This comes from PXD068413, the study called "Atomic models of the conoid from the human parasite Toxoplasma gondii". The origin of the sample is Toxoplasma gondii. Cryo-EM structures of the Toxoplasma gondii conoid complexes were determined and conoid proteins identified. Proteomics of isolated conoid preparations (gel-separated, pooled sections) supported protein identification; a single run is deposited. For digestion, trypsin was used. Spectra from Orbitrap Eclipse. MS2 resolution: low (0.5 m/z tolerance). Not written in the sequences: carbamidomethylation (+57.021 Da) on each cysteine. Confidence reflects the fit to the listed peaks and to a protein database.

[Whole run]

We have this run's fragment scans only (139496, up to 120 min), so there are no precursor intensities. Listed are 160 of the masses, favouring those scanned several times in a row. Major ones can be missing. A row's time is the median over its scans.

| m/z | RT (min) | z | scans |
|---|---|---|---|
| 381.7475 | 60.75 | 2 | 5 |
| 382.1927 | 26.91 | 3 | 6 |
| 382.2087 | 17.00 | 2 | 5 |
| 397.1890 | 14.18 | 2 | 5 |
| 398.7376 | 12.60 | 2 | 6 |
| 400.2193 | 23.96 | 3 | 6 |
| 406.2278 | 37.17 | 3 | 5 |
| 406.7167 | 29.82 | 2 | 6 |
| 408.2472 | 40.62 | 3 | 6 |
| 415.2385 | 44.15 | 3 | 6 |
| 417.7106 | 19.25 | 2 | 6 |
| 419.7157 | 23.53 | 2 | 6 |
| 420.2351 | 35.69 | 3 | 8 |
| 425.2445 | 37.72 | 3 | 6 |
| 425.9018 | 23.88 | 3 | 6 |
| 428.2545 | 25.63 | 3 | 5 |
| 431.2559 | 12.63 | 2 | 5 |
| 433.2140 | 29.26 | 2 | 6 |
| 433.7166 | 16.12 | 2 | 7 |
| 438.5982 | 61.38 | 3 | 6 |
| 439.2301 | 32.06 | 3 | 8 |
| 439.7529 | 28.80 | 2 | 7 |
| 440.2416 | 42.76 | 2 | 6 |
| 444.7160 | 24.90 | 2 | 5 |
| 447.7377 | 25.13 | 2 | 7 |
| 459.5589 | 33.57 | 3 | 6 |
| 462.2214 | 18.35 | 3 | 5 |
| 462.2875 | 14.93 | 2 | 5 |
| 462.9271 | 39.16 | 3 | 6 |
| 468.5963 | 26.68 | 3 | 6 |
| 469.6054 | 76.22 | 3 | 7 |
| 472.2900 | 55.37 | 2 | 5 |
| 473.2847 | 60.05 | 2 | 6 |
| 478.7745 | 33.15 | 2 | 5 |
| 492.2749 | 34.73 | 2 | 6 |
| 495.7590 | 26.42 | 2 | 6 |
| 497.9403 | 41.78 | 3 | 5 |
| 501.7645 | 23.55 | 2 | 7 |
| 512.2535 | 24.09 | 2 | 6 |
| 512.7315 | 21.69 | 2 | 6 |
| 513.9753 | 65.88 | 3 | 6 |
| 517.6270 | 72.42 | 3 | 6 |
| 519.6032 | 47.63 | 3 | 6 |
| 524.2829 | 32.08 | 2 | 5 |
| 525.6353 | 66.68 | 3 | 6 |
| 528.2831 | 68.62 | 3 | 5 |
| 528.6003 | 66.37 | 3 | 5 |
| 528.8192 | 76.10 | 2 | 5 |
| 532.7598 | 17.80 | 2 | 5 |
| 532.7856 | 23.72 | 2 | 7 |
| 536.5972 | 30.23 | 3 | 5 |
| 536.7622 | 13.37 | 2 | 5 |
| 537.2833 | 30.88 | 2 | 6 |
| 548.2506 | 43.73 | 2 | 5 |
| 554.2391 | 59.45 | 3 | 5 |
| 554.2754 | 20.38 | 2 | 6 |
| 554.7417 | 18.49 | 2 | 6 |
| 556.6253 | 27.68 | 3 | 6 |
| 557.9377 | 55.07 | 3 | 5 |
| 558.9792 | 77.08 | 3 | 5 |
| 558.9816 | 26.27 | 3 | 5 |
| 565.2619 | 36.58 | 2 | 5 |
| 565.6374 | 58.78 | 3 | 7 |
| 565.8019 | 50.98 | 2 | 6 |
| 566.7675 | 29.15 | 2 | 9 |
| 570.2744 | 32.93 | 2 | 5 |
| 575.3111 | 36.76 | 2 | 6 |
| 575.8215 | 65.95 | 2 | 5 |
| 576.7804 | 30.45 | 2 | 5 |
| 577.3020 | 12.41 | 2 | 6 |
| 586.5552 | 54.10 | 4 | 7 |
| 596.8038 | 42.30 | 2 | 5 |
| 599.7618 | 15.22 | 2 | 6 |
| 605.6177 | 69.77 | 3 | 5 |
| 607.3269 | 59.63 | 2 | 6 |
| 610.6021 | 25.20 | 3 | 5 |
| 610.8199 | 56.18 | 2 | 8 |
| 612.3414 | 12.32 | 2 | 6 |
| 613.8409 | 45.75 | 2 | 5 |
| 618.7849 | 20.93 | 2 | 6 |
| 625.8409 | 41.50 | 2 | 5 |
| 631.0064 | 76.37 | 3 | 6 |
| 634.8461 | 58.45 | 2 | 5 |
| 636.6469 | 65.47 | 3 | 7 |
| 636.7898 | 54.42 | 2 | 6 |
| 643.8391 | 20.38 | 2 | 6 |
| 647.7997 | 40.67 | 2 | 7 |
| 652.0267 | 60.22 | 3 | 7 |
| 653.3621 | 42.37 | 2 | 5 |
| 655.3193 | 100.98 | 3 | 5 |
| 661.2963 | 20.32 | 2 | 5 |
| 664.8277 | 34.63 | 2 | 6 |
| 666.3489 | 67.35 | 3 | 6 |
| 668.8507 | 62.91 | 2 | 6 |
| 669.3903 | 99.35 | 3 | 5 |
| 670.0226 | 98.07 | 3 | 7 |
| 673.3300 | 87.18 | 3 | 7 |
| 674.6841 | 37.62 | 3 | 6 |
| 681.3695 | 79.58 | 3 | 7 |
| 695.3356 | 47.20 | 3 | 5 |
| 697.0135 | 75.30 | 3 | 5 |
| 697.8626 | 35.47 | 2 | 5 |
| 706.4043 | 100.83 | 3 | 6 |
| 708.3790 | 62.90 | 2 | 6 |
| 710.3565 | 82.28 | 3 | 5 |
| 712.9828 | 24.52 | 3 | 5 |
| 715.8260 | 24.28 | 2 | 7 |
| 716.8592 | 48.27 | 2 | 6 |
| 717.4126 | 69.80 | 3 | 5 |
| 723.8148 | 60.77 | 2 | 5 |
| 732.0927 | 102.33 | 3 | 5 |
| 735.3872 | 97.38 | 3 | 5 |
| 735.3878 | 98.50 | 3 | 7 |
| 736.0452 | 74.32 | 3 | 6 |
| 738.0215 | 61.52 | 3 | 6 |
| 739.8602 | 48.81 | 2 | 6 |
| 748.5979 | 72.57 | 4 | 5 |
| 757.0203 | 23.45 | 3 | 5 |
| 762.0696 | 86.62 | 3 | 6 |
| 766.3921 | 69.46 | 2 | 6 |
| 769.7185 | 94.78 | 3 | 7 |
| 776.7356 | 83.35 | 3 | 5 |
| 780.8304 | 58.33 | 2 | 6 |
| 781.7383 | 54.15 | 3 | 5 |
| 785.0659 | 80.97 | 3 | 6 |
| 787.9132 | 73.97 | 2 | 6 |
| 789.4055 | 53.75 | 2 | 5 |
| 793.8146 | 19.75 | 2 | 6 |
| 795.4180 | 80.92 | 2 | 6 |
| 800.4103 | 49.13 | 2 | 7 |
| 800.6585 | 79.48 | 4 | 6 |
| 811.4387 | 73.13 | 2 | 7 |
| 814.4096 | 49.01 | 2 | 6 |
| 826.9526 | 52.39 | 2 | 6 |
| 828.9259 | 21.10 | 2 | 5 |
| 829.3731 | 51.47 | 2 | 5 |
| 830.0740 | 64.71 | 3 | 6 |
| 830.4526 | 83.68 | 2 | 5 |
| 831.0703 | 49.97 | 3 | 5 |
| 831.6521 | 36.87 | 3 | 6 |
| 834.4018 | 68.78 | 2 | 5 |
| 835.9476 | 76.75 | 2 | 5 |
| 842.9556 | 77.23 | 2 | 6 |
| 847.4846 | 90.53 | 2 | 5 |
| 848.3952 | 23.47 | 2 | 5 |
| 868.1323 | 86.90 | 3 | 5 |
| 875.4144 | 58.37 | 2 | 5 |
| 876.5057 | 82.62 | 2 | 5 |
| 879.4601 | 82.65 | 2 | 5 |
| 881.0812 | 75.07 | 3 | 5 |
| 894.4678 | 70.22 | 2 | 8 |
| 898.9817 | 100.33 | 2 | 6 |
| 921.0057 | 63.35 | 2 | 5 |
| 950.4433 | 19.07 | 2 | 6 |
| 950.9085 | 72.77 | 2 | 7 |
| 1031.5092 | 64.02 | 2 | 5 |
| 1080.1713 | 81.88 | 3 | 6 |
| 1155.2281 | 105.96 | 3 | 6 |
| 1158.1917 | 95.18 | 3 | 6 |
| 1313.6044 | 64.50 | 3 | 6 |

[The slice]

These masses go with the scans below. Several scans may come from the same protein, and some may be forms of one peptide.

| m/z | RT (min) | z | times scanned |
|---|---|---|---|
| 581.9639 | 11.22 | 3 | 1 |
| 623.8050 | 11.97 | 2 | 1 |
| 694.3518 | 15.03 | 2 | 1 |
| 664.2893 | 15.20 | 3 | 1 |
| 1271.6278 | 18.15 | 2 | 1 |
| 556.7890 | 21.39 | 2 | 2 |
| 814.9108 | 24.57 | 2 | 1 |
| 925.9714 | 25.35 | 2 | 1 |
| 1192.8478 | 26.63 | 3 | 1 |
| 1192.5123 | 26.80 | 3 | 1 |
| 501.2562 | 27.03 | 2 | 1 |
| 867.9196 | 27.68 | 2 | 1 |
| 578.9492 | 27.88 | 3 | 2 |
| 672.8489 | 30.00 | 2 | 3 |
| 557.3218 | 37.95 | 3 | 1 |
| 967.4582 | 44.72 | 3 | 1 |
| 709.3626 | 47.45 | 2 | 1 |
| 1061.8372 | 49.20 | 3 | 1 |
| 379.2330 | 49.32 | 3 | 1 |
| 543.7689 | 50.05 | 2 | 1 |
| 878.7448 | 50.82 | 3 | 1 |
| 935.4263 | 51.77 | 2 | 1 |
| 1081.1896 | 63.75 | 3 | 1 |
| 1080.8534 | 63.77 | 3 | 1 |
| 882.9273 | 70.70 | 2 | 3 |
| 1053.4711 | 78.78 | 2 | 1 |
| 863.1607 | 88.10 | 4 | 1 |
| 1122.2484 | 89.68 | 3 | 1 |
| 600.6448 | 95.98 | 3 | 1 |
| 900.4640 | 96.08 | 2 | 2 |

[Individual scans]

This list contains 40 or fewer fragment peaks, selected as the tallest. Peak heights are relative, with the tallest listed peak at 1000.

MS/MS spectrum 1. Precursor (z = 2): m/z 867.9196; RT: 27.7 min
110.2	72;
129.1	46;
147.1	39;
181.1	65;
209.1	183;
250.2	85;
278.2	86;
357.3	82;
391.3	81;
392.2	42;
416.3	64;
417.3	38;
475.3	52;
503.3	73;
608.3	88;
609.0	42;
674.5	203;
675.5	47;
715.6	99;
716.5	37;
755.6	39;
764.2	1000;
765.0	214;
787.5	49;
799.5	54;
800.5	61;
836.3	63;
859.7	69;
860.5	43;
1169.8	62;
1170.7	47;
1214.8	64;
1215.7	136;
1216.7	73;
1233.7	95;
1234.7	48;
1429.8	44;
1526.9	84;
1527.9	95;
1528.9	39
Peak labels: 129.1 y1-H2O, 147.1 y1, 181.1 a2, 209.1 b2, 278.2 a3, 357.3 y3, 715.6 y7 or y15²⁺, 764.2 y16²⁺, 799.5 y17²⁺, 800.5 b9-H2O, 1429.8 y15, 1526.9 y16, 1527.9 y16 isotope
Peptide call: HAPPSAADASDEAASPLK
Probability: 90%

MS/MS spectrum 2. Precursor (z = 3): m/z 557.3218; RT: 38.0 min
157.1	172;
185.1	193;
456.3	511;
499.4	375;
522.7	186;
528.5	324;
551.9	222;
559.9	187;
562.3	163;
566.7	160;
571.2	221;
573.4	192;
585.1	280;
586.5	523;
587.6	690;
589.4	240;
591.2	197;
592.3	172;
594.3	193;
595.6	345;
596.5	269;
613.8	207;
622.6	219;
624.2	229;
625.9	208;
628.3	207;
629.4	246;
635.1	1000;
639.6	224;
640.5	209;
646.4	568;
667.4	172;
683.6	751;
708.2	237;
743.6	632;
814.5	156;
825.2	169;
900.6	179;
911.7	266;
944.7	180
Peak labels: 157.1 a2 or y1-H2O, 185.1 b2, 456.3 b9²⁺, 499.4 b15³⁺, 528.5 y15³⁺, 573.4 y11²⁺, 589.4 y5, 622.6 b6, 629.4 y6-NH3, 646.4 y6, 708.2 y13²⁺, 743.6 y14²⁺, 911.7 b9
Peptide call: SPALRPFAALGQTGKR
Probability: 90%

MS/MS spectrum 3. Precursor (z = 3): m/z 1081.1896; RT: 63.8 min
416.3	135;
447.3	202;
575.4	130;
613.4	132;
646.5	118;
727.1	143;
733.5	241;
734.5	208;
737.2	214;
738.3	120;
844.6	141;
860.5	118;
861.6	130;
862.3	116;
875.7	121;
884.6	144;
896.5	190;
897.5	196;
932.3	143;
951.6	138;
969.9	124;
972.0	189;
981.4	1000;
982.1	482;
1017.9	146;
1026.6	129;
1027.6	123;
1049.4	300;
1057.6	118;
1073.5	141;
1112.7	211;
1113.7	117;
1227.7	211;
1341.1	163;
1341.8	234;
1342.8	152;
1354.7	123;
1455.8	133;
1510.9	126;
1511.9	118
Peak labels: 447.3 y4, 575.4 y5, 646.5 y6, 733.5 y7, 737.2 b17²⁺, 860.5 b10, 875.7 y17-H2O²⁺, 884.6 y17²⁺, 896.5 y8, 982.1 y19-H2O²⁺, 1073.5 b13, 1112.7 y10, 1113.7 y10 isotope, 1341.8 y28²⁺, 1510.9 y14, 1511.9 y14 isotope
Peptide call: LSASQASSGAGGVEGNVGSLGLNNSEYSAQTAQK via the M+2 peak
Probability: 90%

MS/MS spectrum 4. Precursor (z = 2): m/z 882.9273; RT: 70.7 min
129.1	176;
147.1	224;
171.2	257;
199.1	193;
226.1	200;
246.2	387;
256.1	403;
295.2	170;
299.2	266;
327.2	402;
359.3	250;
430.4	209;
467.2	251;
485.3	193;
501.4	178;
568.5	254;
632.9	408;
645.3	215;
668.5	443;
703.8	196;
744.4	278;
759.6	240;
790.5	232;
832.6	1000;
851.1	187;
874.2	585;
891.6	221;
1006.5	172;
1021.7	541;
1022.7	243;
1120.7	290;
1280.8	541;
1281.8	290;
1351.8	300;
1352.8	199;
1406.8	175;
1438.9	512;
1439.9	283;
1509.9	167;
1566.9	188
Peak labels: 129.1 y1-H2O, 147.1 y1, 171.2 a2, 199.1 b2, 246.2 y2, 256.1 b3, 299.2 a4, 327.2 b4, 359.3 y3, 430.4 y4, 467.2 b6-H2O, 485.3 b6, 501.4 y5, 645.3 b7, 744.4 b8, 759.6 y7, 832.6 y16²⁺, 874.2 precursor-H2O²⁺, 891.6 b9, 1006.5 b10, 1021.7 y9, 1022.7 y9 isotope, 1120.7 y10, 1280.8 y11, 1281.8 y11 isotope, 1351.8 y12, 1352.8 y12 isotope, 1406.8 b14, 1438.9 y13, 1439.9 y13 isotope, 1509.9 y14, 1566.9 y15
Peptide call: TPGASACVFDEEAALVK
Probability: 99%

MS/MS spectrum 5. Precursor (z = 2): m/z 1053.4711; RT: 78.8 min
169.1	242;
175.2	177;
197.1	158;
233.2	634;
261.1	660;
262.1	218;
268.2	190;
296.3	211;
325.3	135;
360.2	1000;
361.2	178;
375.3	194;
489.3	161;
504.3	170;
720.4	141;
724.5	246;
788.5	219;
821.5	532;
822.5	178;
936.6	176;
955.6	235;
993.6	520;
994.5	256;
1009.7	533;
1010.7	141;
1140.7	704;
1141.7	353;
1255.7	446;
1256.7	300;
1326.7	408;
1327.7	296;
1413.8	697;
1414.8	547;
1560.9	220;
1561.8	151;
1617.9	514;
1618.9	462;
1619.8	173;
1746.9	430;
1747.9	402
Peak labels: 175.2 y1, 233.2 a2, 261.1 b2, 360.2 b3, 361.2 b3 isotope, 375.3 y3, 489.3 b4, 504.3 y4, 720.4 y6, 821.5 y7, 822.5 y7 isotope, 936.6 y8, 993.6 y9, 994.5 y9 isotope, 1140.7 y10, 1141.7 y10 isotope, 1255.7 y11, 1256.7 y11 isotope, 1326.7 y12, 1327.7 y12 isotope, 1413.8 y13, 1414.8 y13 isotope, 1560.9 y14, 1561.8 y14 isotope, 1617.9 y15, 1618.9 y15 isotope, 1746.9 y16, 1747.9 y16 isotope
Peptide call: M(+15.99)LVEGFSADFGDTSEELSR
Probability: 99%

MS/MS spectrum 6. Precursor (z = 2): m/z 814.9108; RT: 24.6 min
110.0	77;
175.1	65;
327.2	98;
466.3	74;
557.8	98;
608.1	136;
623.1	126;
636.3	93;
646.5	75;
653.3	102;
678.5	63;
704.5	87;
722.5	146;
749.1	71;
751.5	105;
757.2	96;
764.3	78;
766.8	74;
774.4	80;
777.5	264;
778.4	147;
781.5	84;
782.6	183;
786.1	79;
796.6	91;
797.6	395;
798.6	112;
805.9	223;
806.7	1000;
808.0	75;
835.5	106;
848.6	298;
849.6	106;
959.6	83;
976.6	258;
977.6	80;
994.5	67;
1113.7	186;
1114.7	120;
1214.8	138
Peak labels: 110.0 imm H, 175.1 y1, 327.2 b4-NH3, 466.3 y4, 557.8 y10²⁺, 608.1 y11²⁺, 636.3 b7-NH3, 653.3 b7, 722.5 y14²⁺, 764.3 b8-NH3, 777.5 y7, 778.4 y7 isotope, 781.5 b8, 805.9 precursor-H2O²⁺, 835.5 b9-NH3, 848.6 y8, 849.6 y8 isotope, 959.6 y9-NH3, 976.6 y9, 977.6 y9 isotope, 1113.7 y10, 1114.7 y10 isotope, 1214.8 y11
Peptide call: QGSAATHQAPLTGFSR
Probability: 99%

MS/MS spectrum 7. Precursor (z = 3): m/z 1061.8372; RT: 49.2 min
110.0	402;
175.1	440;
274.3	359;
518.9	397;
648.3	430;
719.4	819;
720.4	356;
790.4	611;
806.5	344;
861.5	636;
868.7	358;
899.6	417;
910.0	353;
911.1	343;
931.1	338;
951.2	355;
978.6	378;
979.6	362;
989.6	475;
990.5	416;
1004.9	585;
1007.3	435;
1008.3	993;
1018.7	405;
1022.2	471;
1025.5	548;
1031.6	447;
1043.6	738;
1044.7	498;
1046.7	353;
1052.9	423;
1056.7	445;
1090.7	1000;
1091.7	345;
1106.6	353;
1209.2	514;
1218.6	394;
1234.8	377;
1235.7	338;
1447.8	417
Peak labels: 648.3 y6, 719.4 y7, 720.4 y7 isotope, 790.4 y8, 806.5 b7, 861.5 y9, 868.7 b15²⁺, 978.6 b9, 989.6 y10, 1090.7 y11, 1091.7 y11 isotope, 1106.6 b10, 1218.6 y12, 1234.8 b11, 1235.7 b11 isotope, 1447.8 y14
Peptide call: KPSTTQYTAQQSNNWTQQTQAAANSGGWK via the M+1 peak
Probability: 90%

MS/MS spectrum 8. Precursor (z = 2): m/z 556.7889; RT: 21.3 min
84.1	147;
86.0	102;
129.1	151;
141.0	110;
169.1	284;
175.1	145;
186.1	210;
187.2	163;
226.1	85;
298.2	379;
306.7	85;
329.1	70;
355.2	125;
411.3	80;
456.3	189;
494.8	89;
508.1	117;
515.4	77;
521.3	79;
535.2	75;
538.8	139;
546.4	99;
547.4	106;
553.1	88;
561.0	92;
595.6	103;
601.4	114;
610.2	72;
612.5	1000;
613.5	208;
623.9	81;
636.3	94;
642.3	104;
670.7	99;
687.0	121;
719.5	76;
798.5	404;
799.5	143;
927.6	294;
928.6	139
Peak labels: 86.0 imm L/I, 169.1 b2-NH3, 175.1 y1, 186.1 b2, 298.2 b3-NH3, 306.7 y5²⁺, 355.2 b4-NH3, 515.4 y4, 521.3 y9²⁺, 612.5 y5, 613.5 y5 isotope, 798.5 y7, 799.5 y7 isotope, 927.6 y8, 928.6 y8 isotope
Peptide call: ANEGEPQVLR
Probability: 99%

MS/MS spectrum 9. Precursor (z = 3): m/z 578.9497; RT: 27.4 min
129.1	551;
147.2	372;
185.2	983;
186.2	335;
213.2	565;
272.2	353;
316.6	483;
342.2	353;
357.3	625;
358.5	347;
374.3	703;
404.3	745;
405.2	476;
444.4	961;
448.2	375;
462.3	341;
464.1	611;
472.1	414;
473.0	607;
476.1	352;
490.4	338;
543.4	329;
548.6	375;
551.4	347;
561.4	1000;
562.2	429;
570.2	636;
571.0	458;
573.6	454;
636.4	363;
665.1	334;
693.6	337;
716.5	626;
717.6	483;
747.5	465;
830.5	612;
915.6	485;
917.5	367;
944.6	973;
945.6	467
Peak labels: 147.2 y1, 357.3 y3, 374.3 b8²⁺, 444.4 y4, 490.4 b5, 543.4 b6-H2O or y11-H2O²⁺, 561.4 b6, 562.2 b6 isotope, 747.5 b8, 830.5 y8, 917.5 y9
Peptide call: HAPPSAADASDEAASPLK
Probability: 99%

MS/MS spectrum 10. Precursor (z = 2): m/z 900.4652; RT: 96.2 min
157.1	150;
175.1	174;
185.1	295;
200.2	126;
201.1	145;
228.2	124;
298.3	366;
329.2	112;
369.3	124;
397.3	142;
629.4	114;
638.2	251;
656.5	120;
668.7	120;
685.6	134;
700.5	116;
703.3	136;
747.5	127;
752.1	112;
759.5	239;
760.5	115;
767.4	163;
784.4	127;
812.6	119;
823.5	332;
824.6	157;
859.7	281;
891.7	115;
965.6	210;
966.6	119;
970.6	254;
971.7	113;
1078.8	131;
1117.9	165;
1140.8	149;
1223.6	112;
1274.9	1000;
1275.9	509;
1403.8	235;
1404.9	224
Peak labels: 175.1 y1, 200.2 a2, 228.2 b2, 329.2 b3, 700.5 b7-NH3, 812.6 b8-H2O, 823.5 y7, 824.6 y7 isotope, 891.7 precursor-H2O²⁺, 970.6 y8, 971.7 y8 isotope, 1140.8 y10
Peptide call: QVTLAM(+15.99)GLFPFSM(+15.99)LGR
Probability: 90%

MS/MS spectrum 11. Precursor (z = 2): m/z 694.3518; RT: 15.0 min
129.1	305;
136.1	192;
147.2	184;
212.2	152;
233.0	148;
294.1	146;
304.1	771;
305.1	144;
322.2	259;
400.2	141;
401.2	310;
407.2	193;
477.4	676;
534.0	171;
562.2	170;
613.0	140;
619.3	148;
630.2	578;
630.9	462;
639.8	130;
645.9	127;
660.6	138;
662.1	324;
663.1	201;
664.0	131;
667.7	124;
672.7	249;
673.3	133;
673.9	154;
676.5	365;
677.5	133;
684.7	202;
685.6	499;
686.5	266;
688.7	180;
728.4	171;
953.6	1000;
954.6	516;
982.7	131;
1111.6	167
Peak labels: 129.1 y1-H2O, 147.2 y1, 233.0 b2-H2O, 294.1 a3, 304.1 b3-H2O, 322.2 b3, 407.2 a4, 477.4 y9²⁺, 534.0 y10²⁺, 613.0 y12²⁺, 660.6 b6, 685.6 precursor-H2O²⁺, 728.4 y7, 953.6 y9, 954.6 y9 isotope
Peptide call: YSALPQHAQTSGK
Probability: 90%

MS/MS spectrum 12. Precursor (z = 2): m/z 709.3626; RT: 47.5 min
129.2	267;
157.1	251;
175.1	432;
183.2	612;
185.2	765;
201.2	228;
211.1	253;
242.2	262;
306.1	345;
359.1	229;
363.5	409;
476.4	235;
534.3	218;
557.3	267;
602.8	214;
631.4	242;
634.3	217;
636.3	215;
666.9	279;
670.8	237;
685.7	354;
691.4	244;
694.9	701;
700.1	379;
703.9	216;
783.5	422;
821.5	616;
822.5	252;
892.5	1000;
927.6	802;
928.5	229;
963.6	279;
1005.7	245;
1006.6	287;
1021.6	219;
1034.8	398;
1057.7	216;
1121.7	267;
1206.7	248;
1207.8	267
Peak labels: 157.1 a2 or y1-H2O, 175.1 y1, 185.2 b2, 476.4 y4, 700.1 precursor-H2O²⁺, 821.5 y7, 822.5 y7 isotope, 892.5 y8, 1005.7 y9
Peptide call: IAVELAETDATER
Probability: 99%

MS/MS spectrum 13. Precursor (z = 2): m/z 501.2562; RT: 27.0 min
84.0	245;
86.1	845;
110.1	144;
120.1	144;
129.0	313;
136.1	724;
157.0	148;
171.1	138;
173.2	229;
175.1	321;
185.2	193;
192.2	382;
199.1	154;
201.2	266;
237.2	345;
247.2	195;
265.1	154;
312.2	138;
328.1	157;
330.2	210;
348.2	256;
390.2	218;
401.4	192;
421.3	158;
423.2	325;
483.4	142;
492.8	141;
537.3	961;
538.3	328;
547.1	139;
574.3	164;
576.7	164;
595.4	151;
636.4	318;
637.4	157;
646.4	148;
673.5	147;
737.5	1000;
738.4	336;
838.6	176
Peak labels: 120.1 imm F, 157.0 y1-H2O, 175.1 y1, 237.2 a2, 247.2 b2-H2O, 265.1 b2, 348.2 b3-H2O, 390.2 y4, 537.3 y5, 538.3 y5 isotope, 636.4 y6, 637.4 y6 isotope, 737.5 y7, 738.4 y7 isotope, 838.6 y8
Peptide call: YTTVFAGSR
Probability: 98%

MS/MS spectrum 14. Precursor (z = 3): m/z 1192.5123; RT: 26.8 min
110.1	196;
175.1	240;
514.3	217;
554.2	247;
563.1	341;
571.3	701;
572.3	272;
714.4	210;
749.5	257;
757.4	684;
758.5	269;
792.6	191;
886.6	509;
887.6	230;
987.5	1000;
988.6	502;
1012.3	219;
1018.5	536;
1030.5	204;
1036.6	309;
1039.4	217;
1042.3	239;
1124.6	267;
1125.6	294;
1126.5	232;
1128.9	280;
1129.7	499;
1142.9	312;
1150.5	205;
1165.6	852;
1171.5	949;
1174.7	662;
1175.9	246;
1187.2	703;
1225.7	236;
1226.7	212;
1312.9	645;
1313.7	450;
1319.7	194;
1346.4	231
Peak labels: 110.1 imm H, 175.1 y1, 514.3 y4, 563.1 y10²⁺, 571.3 y5, 572.3 y5 isotope, 757.4 y7, 758.5 y7 isotope, 792.6 y15²⁺, 886.6 y8 or b16-H2O²⁺, 987.5 y9, 988.6 y9 isotope, 1124.6 y10, 1225.7 y11, 1226.7 y11 isotope
Peptide call: ETDDSNEM(+15.99)RPQGPSTQSDSALSTHTEGEGPQNR via the M+1 peak
Probability: 85%

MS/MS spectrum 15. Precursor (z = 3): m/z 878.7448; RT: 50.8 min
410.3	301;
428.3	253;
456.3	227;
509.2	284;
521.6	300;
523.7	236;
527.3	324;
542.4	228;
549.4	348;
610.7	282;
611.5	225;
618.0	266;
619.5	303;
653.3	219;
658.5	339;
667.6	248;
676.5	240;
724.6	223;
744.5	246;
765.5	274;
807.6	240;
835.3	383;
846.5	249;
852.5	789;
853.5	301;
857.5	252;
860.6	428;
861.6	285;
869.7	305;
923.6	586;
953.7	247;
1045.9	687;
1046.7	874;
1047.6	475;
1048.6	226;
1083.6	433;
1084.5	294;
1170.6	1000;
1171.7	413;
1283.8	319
Peak labels: 428.3 b5-H2O, 542.4 y10²⁺, 549.4 y5, 667.6 b14-H2O²⁺, 676.5 b14²⁺, 765.5 y7, 852.5 y8, 853.5 y8 isotope, 923.6 y9, 953.7 y18²⁺ or b10, 1045.9 y20²⁺, 1083.6 y10, 1084.5 y10 isotope, 1170.6 y11, 1171.7 y11 isotope, 1283.8 y12
Peptide call: ESGATVPSHSPSTLLSCASSETATEK
Probability: 90%

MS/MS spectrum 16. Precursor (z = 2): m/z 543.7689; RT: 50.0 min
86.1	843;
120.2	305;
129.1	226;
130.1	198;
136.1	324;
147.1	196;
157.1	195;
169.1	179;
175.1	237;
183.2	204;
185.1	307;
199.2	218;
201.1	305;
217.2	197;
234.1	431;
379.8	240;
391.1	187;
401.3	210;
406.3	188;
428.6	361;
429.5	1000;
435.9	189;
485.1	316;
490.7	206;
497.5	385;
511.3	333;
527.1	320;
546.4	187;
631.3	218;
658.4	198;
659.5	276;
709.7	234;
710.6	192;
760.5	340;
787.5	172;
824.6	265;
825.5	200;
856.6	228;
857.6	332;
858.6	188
Peak labels: 86.1 imm L/I, 120.2 imm F, 129.1 y1-H2O, 136.1 imm Y, 147.1 y1, 234.1 a2, 546.4 y5, 824.6 y7
Peptide call: NFDYSQLAK via the M+1 peak
Probability: 75%

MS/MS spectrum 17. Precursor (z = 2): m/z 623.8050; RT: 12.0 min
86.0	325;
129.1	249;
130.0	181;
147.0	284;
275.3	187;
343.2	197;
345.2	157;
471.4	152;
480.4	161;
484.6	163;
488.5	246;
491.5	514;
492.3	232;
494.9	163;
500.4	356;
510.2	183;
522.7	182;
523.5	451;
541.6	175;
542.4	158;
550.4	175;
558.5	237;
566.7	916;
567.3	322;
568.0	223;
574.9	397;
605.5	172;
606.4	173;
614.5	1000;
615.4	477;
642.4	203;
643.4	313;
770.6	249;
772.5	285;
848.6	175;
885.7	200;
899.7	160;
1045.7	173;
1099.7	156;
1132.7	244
Peak labels: -
Peptide call: unidentified

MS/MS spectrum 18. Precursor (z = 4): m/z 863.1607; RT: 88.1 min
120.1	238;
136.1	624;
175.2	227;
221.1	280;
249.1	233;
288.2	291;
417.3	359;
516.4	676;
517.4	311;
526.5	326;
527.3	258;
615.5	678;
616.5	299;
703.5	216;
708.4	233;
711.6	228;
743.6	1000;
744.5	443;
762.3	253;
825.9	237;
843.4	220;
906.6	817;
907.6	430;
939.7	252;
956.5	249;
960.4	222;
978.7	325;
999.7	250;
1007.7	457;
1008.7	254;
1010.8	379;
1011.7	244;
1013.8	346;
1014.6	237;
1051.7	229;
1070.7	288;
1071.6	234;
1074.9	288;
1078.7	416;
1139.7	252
Peak labels: 136.1 imm Y, 175.2 y1, 221.1 a2, 249.1 b2, 288.2 y2, 417.3 y3, 516.4 y4, 517.4 y4 isotope, 615.5 y5, 616.5 y5 isotope, 743.6 y6, 744.5 y6 isotope, 906.6 y7, 907.6 y7 isotope, 956.5 b8, 1007.7 y8, 1008.7 y8 isotope, 1013.8 b17²⁺, 1078.7 y9
Peptide call: FTYDQDGEPIQTFHFQAPTM(+15.99)ATYQVVELR via the M+1 peak
Probability: 90%

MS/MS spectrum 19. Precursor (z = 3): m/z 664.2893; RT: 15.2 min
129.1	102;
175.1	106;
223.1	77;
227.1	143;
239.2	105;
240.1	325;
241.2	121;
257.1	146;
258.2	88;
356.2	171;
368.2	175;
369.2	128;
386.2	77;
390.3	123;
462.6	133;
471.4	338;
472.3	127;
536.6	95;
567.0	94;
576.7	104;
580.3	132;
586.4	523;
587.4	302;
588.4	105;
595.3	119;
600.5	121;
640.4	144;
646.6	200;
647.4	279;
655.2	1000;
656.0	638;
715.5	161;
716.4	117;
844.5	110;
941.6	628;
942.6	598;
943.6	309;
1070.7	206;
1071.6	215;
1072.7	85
Peak labels: -
Peptide call: no confident match

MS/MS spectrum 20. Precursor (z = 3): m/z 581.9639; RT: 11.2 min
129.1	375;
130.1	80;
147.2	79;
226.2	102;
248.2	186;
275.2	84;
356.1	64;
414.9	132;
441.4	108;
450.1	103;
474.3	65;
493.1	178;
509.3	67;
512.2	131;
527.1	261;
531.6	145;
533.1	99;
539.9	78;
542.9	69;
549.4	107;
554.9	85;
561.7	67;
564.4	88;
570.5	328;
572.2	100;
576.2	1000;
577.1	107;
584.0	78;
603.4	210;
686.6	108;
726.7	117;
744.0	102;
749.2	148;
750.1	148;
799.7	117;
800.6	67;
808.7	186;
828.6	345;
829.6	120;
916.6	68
Peak labels: 129.1 y1-H2O, 147.2 y1, 248.2 y2, 356.1 b3-NH3, 414.9 y7²⁺, 576.2 precursor-H2O³⁺, 603.4 y5, 686.6 y12²⁺, 744.0 y13²⁺, 749.2 b13²⁺, 799.7 b14²⁺ or y14-H2O²⁺, 808.7 y14²⁺, 828.6 y7, 829.6 y7 isotope, 916.6 b8
Peptide call: KEDKENATPKPEETK
Probability: 99%

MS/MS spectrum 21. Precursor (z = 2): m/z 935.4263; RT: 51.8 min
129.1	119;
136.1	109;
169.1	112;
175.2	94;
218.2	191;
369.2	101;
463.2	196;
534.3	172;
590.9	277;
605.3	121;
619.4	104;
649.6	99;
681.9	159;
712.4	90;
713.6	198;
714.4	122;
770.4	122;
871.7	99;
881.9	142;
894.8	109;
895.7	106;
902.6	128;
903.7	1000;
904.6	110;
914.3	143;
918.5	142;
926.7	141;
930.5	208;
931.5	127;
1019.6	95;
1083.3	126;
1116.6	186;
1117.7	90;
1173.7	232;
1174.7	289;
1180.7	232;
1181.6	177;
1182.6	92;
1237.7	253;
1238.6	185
Peak labels: 136.1 imm Y, 169.1 b2, 175.2 y1, 534.3 b5, 590.9 y11²⁺, 605.3 a6, 619.4 y12²⁺, 926.7 precursor-H2O²⁺, 1180.7 y11, 1181.6 y11 isotope, 1237.7 y12, 1238.6 y12 isotope
Peptide call: APSYDVGPPSNTM(+15.99)FSAGR
Probability: 90%

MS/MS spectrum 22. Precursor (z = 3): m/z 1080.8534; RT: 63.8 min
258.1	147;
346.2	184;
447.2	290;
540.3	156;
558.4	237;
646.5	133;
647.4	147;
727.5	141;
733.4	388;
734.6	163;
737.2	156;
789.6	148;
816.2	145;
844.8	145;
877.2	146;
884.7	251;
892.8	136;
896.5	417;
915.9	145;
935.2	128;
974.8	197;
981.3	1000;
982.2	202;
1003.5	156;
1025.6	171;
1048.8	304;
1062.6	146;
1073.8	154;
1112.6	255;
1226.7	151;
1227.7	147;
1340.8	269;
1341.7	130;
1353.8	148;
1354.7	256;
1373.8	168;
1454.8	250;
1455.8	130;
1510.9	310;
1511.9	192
Peak labels: 346.2 y3, 540.3 b6-H2O, 558.4 b6, 646.5 y6, 727.5 y13²⁺, 733.4 y7, 734.6 y7 isotope, 737.2 b17²⁺, 789.6 b9, 884.7 y17²⁺, 896.5 y8, 1025.6 y9, 1073.8 b13, 1112.6 y10, 1226.7 y11, 1227.7 y11 isotope, 1340.8 y12, 1373.8 b16, 1454.8 b17-H2O, 1455.8 b17-H2O isotope, 1510.9 y14, 1511.9 y14 isotope
Peptide call: LSASQASSGAGGVEGNVGSLGLNNSEYSAQTAQK via the M+1 peak
Probability: 98%

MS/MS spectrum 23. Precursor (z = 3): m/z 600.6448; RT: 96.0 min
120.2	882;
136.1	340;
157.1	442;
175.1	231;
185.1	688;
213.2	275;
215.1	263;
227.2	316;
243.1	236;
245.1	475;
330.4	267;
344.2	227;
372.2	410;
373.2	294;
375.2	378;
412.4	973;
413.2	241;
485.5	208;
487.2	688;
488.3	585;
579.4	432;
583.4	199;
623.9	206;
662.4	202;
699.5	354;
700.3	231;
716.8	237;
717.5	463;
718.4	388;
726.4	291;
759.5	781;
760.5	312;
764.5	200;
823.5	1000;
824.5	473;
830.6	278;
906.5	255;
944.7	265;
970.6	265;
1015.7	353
The same neutral mass as scan 10, in a different charge state and at about the same time. Recurring here: that scan's y1, y7 and y8.
Peak labels: 120.2 imm F, 175.1 y1, 215.1 y2-NH3, 412.4 y7²⁺, 485.5 a5, 579.4 y5, 717.5 b7, 726.4 y6, 823.5 y7, 824.5 y7 isotope, 830.6 b8, 970.6 y8
Peptide call: QVTLAM(+15.99)GLFPFSM(+15.99)LGR
Probability: 90%

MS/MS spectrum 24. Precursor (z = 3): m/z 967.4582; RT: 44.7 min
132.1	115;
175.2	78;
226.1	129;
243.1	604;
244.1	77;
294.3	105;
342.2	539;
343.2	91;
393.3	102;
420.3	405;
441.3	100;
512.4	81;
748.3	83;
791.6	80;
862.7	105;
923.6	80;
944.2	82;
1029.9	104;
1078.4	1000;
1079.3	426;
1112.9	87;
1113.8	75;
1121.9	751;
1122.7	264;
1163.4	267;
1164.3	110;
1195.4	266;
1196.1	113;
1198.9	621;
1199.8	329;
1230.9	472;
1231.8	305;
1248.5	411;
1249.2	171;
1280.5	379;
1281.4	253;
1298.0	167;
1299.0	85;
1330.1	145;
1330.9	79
Peak labels: 175.2 y1, 226.1 b2-NH3, 243.1 b2, 342.2 b3, 420.3 y4, 441.3 b4, 512.4 b5, 748.3 y23³⁺ or y15²⁺, 862.7 y18²⁺, 944.2 y19²⁺, 1078.4 y22²⁺, 1121.9 y23²⁺, 1195.4 y24²⁺, 1230.9 y25²⁺, 1248.5 b12, 1280.5 y26²⁺, 1330.1 y27²⁺
Peptide call: NQVVAM(+15.99)SPGNYAASGVATSRPAGYDGSTR
Probability: 99%

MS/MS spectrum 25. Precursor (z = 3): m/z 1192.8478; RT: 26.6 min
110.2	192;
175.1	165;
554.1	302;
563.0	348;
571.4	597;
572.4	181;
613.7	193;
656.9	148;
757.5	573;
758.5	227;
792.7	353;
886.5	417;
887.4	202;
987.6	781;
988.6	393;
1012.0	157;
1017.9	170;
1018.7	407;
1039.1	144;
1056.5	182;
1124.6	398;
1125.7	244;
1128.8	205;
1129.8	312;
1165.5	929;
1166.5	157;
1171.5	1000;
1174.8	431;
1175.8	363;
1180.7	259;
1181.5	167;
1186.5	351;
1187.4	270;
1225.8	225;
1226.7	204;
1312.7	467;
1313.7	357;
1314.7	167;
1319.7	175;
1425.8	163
Peak labels: 110.2 imm H, 175.1 y1, 563.0 y10²⁺, 571.4 y5, 572.4 y5 isotope, 613.7 y11²⁺, 656.9 y12²⁺, 757.5 y7, 758.5 y7 isotope, 792.7 y15²⁺, 886.5 y8, 887.4 y8 isotope, 987.6 y9, 988.6 y9 isotope, 1039.1 y29³⁺, 1124.6 y10, 1125.7 y10 isotope, 1128.8 y22²⁺, 1186.5 precursor-H2O³⁺, 1225.8 y11, 1226.7 y11 isotope, 1312.7 y12, 1313.7 y12 isotope, 1425.8 y13
Peptide call: ETDDSNEM(+15.99)RPQGPSTQSDSALSTHTEGEGPQNR via the M+2 peak
Probability: 90%

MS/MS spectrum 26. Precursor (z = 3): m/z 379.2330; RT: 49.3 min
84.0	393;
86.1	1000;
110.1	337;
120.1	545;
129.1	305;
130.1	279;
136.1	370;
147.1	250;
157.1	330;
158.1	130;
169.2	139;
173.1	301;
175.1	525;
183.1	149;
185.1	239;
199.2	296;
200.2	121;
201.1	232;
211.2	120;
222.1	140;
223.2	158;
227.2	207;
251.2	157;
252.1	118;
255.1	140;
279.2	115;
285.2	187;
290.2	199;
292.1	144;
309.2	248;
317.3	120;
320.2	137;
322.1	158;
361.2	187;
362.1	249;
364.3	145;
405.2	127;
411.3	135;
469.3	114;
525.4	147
Peak labels: -
Peptide call: unknown

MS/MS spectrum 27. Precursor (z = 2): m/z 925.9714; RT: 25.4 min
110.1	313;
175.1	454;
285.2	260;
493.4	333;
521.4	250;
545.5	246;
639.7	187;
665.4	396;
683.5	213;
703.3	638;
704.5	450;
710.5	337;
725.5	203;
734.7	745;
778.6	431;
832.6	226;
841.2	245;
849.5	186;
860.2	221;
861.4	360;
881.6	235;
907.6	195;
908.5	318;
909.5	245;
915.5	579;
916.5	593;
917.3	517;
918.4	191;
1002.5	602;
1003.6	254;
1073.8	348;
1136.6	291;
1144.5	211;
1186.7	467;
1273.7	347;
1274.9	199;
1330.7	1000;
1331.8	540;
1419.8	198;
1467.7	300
Peak labels: 110.1 imm H, 175.1 y1, 285.2 b4, 493.4 a6, 521.4 b6, 545.5 y5, 665.4 b8, 703.3 y7, 725.5 y15-H2O²⁺, 734.7 y15²⁺, 778.6 b9, 841.2 y18²⁺, 849.5 b10, 915.5 y9, 916.5 precursor-H2O²⁺, 1002.5 y10, 1003.6 y10 isotope, 1073.8 y11, 1186.7 y12, 1273.7 y13, 1274.9 y13 isotope, 1330.7 y14, 1331.8 y14 isotope, 1467.7 y15
Peptide call: VAGGVHGSLASPDASPTATR
Probability: 99%

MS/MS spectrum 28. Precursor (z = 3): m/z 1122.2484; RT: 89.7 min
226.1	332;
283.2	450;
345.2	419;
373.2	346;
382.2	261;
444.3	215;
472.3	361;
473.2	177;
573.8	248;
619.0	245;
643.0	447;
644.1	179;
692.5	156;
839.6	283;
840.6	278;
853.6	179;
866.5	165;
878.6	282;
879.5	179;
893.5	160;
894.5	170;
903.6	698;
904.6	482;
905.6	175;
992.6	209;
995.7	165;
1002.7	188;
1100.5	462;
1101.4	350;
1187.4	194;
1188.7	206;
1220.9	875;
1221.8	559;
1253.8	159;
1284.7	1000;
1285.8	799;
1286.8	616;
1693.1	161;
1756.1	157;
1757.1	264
Peak labels: 643.0 y13²⁺, 692.5 y14²⁺, 878.6 y18²⁺, 893.5 b8, 903.6 y9, 904.6 y9 isotope, 1002.7 y10, 1187.4 y12, 1253.8 b12, 1284.7 y13, 1285.8 y13 isotope, 1756.1 y18
Peptide call: IVSSSQQYTTSALGSVPAGFVPGQVPLSGVAM(+15.99)GR
Probability: 60%

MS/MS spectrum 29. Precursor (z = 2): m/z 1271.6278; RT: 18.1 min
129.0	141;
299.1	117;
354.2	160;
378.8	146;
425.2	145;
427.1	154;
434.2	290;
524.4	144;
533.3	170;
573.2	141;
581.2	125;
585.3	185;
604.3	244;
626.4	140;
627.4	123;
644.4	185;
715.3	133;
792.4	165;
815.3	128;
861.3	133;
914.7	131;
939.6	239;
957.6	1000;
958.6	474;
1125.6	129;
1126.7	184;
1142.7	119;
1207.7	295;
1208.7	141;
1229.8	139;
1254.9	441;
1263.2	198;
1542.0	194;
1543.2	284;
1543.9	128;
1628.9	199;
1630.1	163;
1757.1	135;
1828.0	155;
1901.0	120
Peak labels: 129.0 b2, 427.1 b5-H2O, 434.2 y4, 533.3 y5, 573.2 b6, 604.3 y6, 626.4 b7-H2O, 644.4 b7, 715.3 b8, 815.3 y18²⁺ or a10, 914.7 y21²⁺ or b11, 939.6 y10-H2O, 957.6 y10, 958.6 y10 isotope, 1125.6 y12-NH3, 1142.7 y12, 1207.7 y27²⁺, 1229.8 y13, 1542.0 y17, 1628.9 y18, 1757.1 y20, 1828.0 y21
Peptide call: GAQSTQAAAGASPSGASGKPGQAAVTGEK
Probability: 90%

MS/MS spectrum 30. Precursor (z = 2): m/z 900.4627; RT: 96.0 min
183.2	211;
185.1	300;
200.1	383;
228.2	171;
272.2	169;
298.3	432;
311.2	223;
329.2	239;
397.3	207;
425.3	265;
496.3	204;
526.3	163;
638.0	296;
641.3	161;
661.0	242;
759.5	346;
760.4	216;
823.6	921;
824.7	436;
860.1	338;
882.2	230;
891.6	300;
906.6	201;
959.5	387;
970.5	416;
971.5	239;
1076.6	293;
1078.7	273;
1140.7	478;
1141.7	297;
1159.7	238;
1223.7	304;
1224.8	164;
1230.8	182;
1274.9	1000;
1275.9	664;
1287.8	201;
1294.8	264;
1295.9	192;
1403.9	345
Same precursor as scan 10 and at about the same time. The peaks in common include scan 10's b2, b3, y7, y8 and y10.
Peak labels: 200.1 a2, 228.2 b2, 311.2 b3-H2O, 329.2 b3, 425.3 b4-NH3, 496.3 b5-NH3, 823.6 y7, 824.7 y7 isotope, 891.6 precursor-H2O²⁺, 959.5 b9-H2O, 970.5 y8, 971.5 y8 isotope, 1140.7 y10, 1141.7 y10 isotope, 1287.8 y11
Peptide call: QVTLAM(+15.99)GLFPFSM(+15.99)LGR
Probability: 90%

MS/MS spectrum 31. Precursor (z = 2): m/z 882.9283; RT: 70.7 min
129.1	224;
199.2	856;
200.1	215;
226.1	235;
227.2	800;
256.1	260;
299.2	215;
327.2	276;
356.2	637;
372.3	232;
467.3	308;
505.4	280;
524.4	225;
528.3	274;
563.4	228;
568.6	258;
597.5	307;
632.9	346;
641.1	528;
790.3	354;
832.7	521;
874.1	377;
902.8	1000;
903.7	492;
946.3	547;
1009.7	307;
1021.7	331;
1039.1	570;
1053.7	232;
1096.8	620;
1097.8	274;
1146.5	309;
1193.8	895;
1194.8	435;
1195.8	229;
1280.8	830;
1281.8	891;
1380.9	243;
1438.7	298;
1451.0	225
Same precursor as scan 4 and at about the same time. Shared peaks include that scan's b2, b3, b4, y9, y11, y13 and y16²⁺.
Peak labels: 129.1 y1-H2O, 199.2 b2, 256.1 b3, 299.2 a4, 327.2 b4, 467.3 b6-H2O, 641.1 y11²⁺, 832.7 y16²⁺, 874.1 precursor-H2O²⁺, 1021.7 y9, 1280.8 y11, 1438.7 y13
Peptide call: TPGASACVFDEEAALVK
Probability: 90%

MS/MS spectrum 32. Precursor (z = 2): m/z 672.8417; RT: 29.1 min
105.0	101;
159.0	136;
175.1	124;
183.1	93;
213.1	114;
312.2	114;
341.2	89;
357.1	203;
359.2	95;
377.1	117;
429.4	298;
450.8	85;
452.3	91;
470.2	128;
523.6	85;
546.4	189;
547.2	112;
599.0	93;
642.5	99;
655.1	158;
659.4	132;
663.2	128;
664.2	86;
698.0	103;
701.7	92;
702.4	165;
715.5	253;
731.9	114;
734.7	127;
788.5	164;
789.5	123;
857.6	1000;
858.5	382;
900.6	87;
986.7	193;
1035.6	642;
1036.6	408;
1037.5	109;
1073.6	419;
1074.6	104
Peak labels: 159.0 b2, 175.1 y1, 341.2 b4-H2O, 359.2 b4, 429.4 y7²⁺, 470.2 b5-H2O, 857.6 y7, 858.5 y7 isotope, 986.7 y8, 1073.6 y9, 1074.6 y9 isotope
Peptide call: TGLSEPLSQQER
Probability: 99%

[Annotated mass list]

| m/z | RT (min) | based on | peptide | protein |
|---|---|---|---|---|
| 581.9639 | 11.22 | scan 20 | KEDKENATPKPEETK | Uncharacterized protein (S8GPR1) |
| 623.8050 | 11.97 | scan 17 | unlabelled | - |
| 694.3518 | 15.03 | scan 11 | YSALPQHAQTSGK | DUF803 domain-containing protein (S8EUE6) |
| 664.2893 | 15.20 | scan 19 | unlabelled | - |
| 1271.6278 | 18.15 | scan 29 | GAQSTQAAAGASPSGASGKPGQAAVTGEK | Uncharacterized protein (S8GPR1) |
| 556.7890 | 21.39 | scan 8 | ANEGEPQVLR | Transmembrane protein (S8EY50) |
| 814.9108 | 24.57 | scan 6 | QGSAATHQAPLTGFSR | Transmembrane protein (S8EY50) |
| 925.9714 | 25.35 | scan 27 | VAGGVHGSLASPDASPTATR | DUF803 domain-containing protein (S8EUE6) |
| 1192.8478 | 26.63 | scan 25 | ETDDSNEM(+15.99)RPQGPSTQSDSALSTHTEGEGPQNR via the M+2 peak | GDT1 family protein (A0A7J6KEK0) |
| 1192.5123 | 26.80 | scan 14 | ETDDSNEM(+15.99)RPQGPSTQSDSALSTHTEGEGPQNR via the M+1 peak | GDT1 family protein (A0A7J6KEK0) |
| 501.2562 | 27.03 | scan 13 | YTTVFAGSR | Transmembrane protein (S8EY50) |
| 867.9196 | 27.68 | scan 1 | HAPPSAADASDEAASPLK | GDT1 family protein (A0A7J6KEK0) |
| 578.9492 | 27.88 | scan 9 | HAPPSAADASDEAASPLK | GDT1 family protein (A0A7J6KEK0) |
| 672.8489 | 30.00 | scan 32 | TGLSEPLSQQER | Transmembrane protein (S8EY50) |
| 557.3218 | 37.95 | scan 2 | SPALRPFAALGQTGKR | Uncharacterized protein (S8GPR1) |
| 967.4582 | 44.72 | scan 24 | NQVVAM(+15.99)SPGNYAASGVATSRPAGYDGSTR | Uncharacterized protein (S8GPR1) |
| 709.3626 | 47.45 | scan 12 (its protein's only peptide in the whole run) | IAVELAETDATER | Transmembrane protein (S8F501) (rests on one peptide) |
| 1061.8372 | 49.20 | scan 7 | KPSTTQYTAQQSNNWTQQTQAAANSGGWK via the M+1 peak | Uncharacterized protein (S8GPR1) |
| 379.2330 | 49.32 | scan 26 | unlabelled | - |
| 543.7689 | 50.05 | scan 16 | NFDYSQLAK via the M+1 peak (uncertain) | Myosin regulatory light chain, putative (A0A125YT29), if the peptide is right |
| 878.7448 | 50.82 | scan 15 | ESGATVPSHSPSTLLSCASSETATEK | TGRH88_077530 |
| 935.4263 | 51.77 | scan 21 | APSYDVGPPSNTM(+15.99)FSAGR | Transmembrane protein (S8EY50) |
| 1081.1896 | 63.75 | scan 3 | LSASQASSGAGGVEGNVGSLGLNNSEYSAQTAQK via the M+2 peak | DUF803 domain-containing protein (S8EUE6) |
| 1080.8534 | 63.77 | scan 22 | LSASQASSGAGGVEGNVGSLGLNNSEYSAQTAQK via the M+1 peak | DUF803 domain-containing protein (S8EUE6) |
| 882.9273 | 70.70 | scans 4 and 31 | TPGASACVFDEEAALVK | TGRH88_077530 |
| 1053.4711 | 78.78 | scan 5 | M(+15.99)LVEGFSADFGDTSEELSR | GDT1 family protein (A0A7J6KEK0) |
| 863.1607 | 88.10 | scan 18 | FTYDQDGEPIQTFHFQAPTM(+15.99)ATYQVVELR via the M+1 peak | - |
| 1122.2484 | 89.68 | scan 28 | IVSSSQQYTTSALGSVPAGFVPGQVPLSGVAM(+15.99)GR (uncertain) | Uncharacterized protein (S8GPR1), if the peptide is right |
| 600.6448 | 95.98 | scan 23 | QVTLAM(+15.99)GLFPFSM(+15.99)LGR | DUF803 domain-containing protein (S8EUE6) |
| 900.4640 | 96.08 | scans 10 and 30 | QVTLAM(+15.99)GLFPFSM(+15.99)LGR | DUF803 domain-containing protein (S8EUE6) |

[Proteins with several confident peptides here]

- Scans 1, 5, 9, 14 and 25: 3 peptides of GDT1 family protein (TGRH88_007560, A0A7J6KEK0). These scans cover residues 141-159 and 169-219 of its 343 residues.
- Scans 2, 7, 20, 24 and 29: 5 peptides of Uncharacterized protein (TGME49_244460, S8GPR1). These scans cover residues 137-165, 451-465, 608-652 and 931-959 of its 1239 residues. Scan 28 may belong here too.
- Scans 3, 10, 11, 22, 23, 27 and 30: 4 peptides of DUF803 domain-containing protein (TGME49_312622, S8EUE6). These scans cover residues 347-380, 579-594 and 777-809 of its 814 residues.
- Scans 4, 15 and 31: 2 peptides of Apicoplast pyruvate carrier 1 (TGRH88_077530, A0A7J6K629). These scans cover residues 17-42 and 305-321 of its 547 residues.
- Scans 6, 8, 13, 21 and 32: 5 peptides of Transmembrane protein (TGME49_269260, S8EY50). These scans cover residues 133-141, 234-249, 260-269, 338-355 and 515-526 of its 648 residues.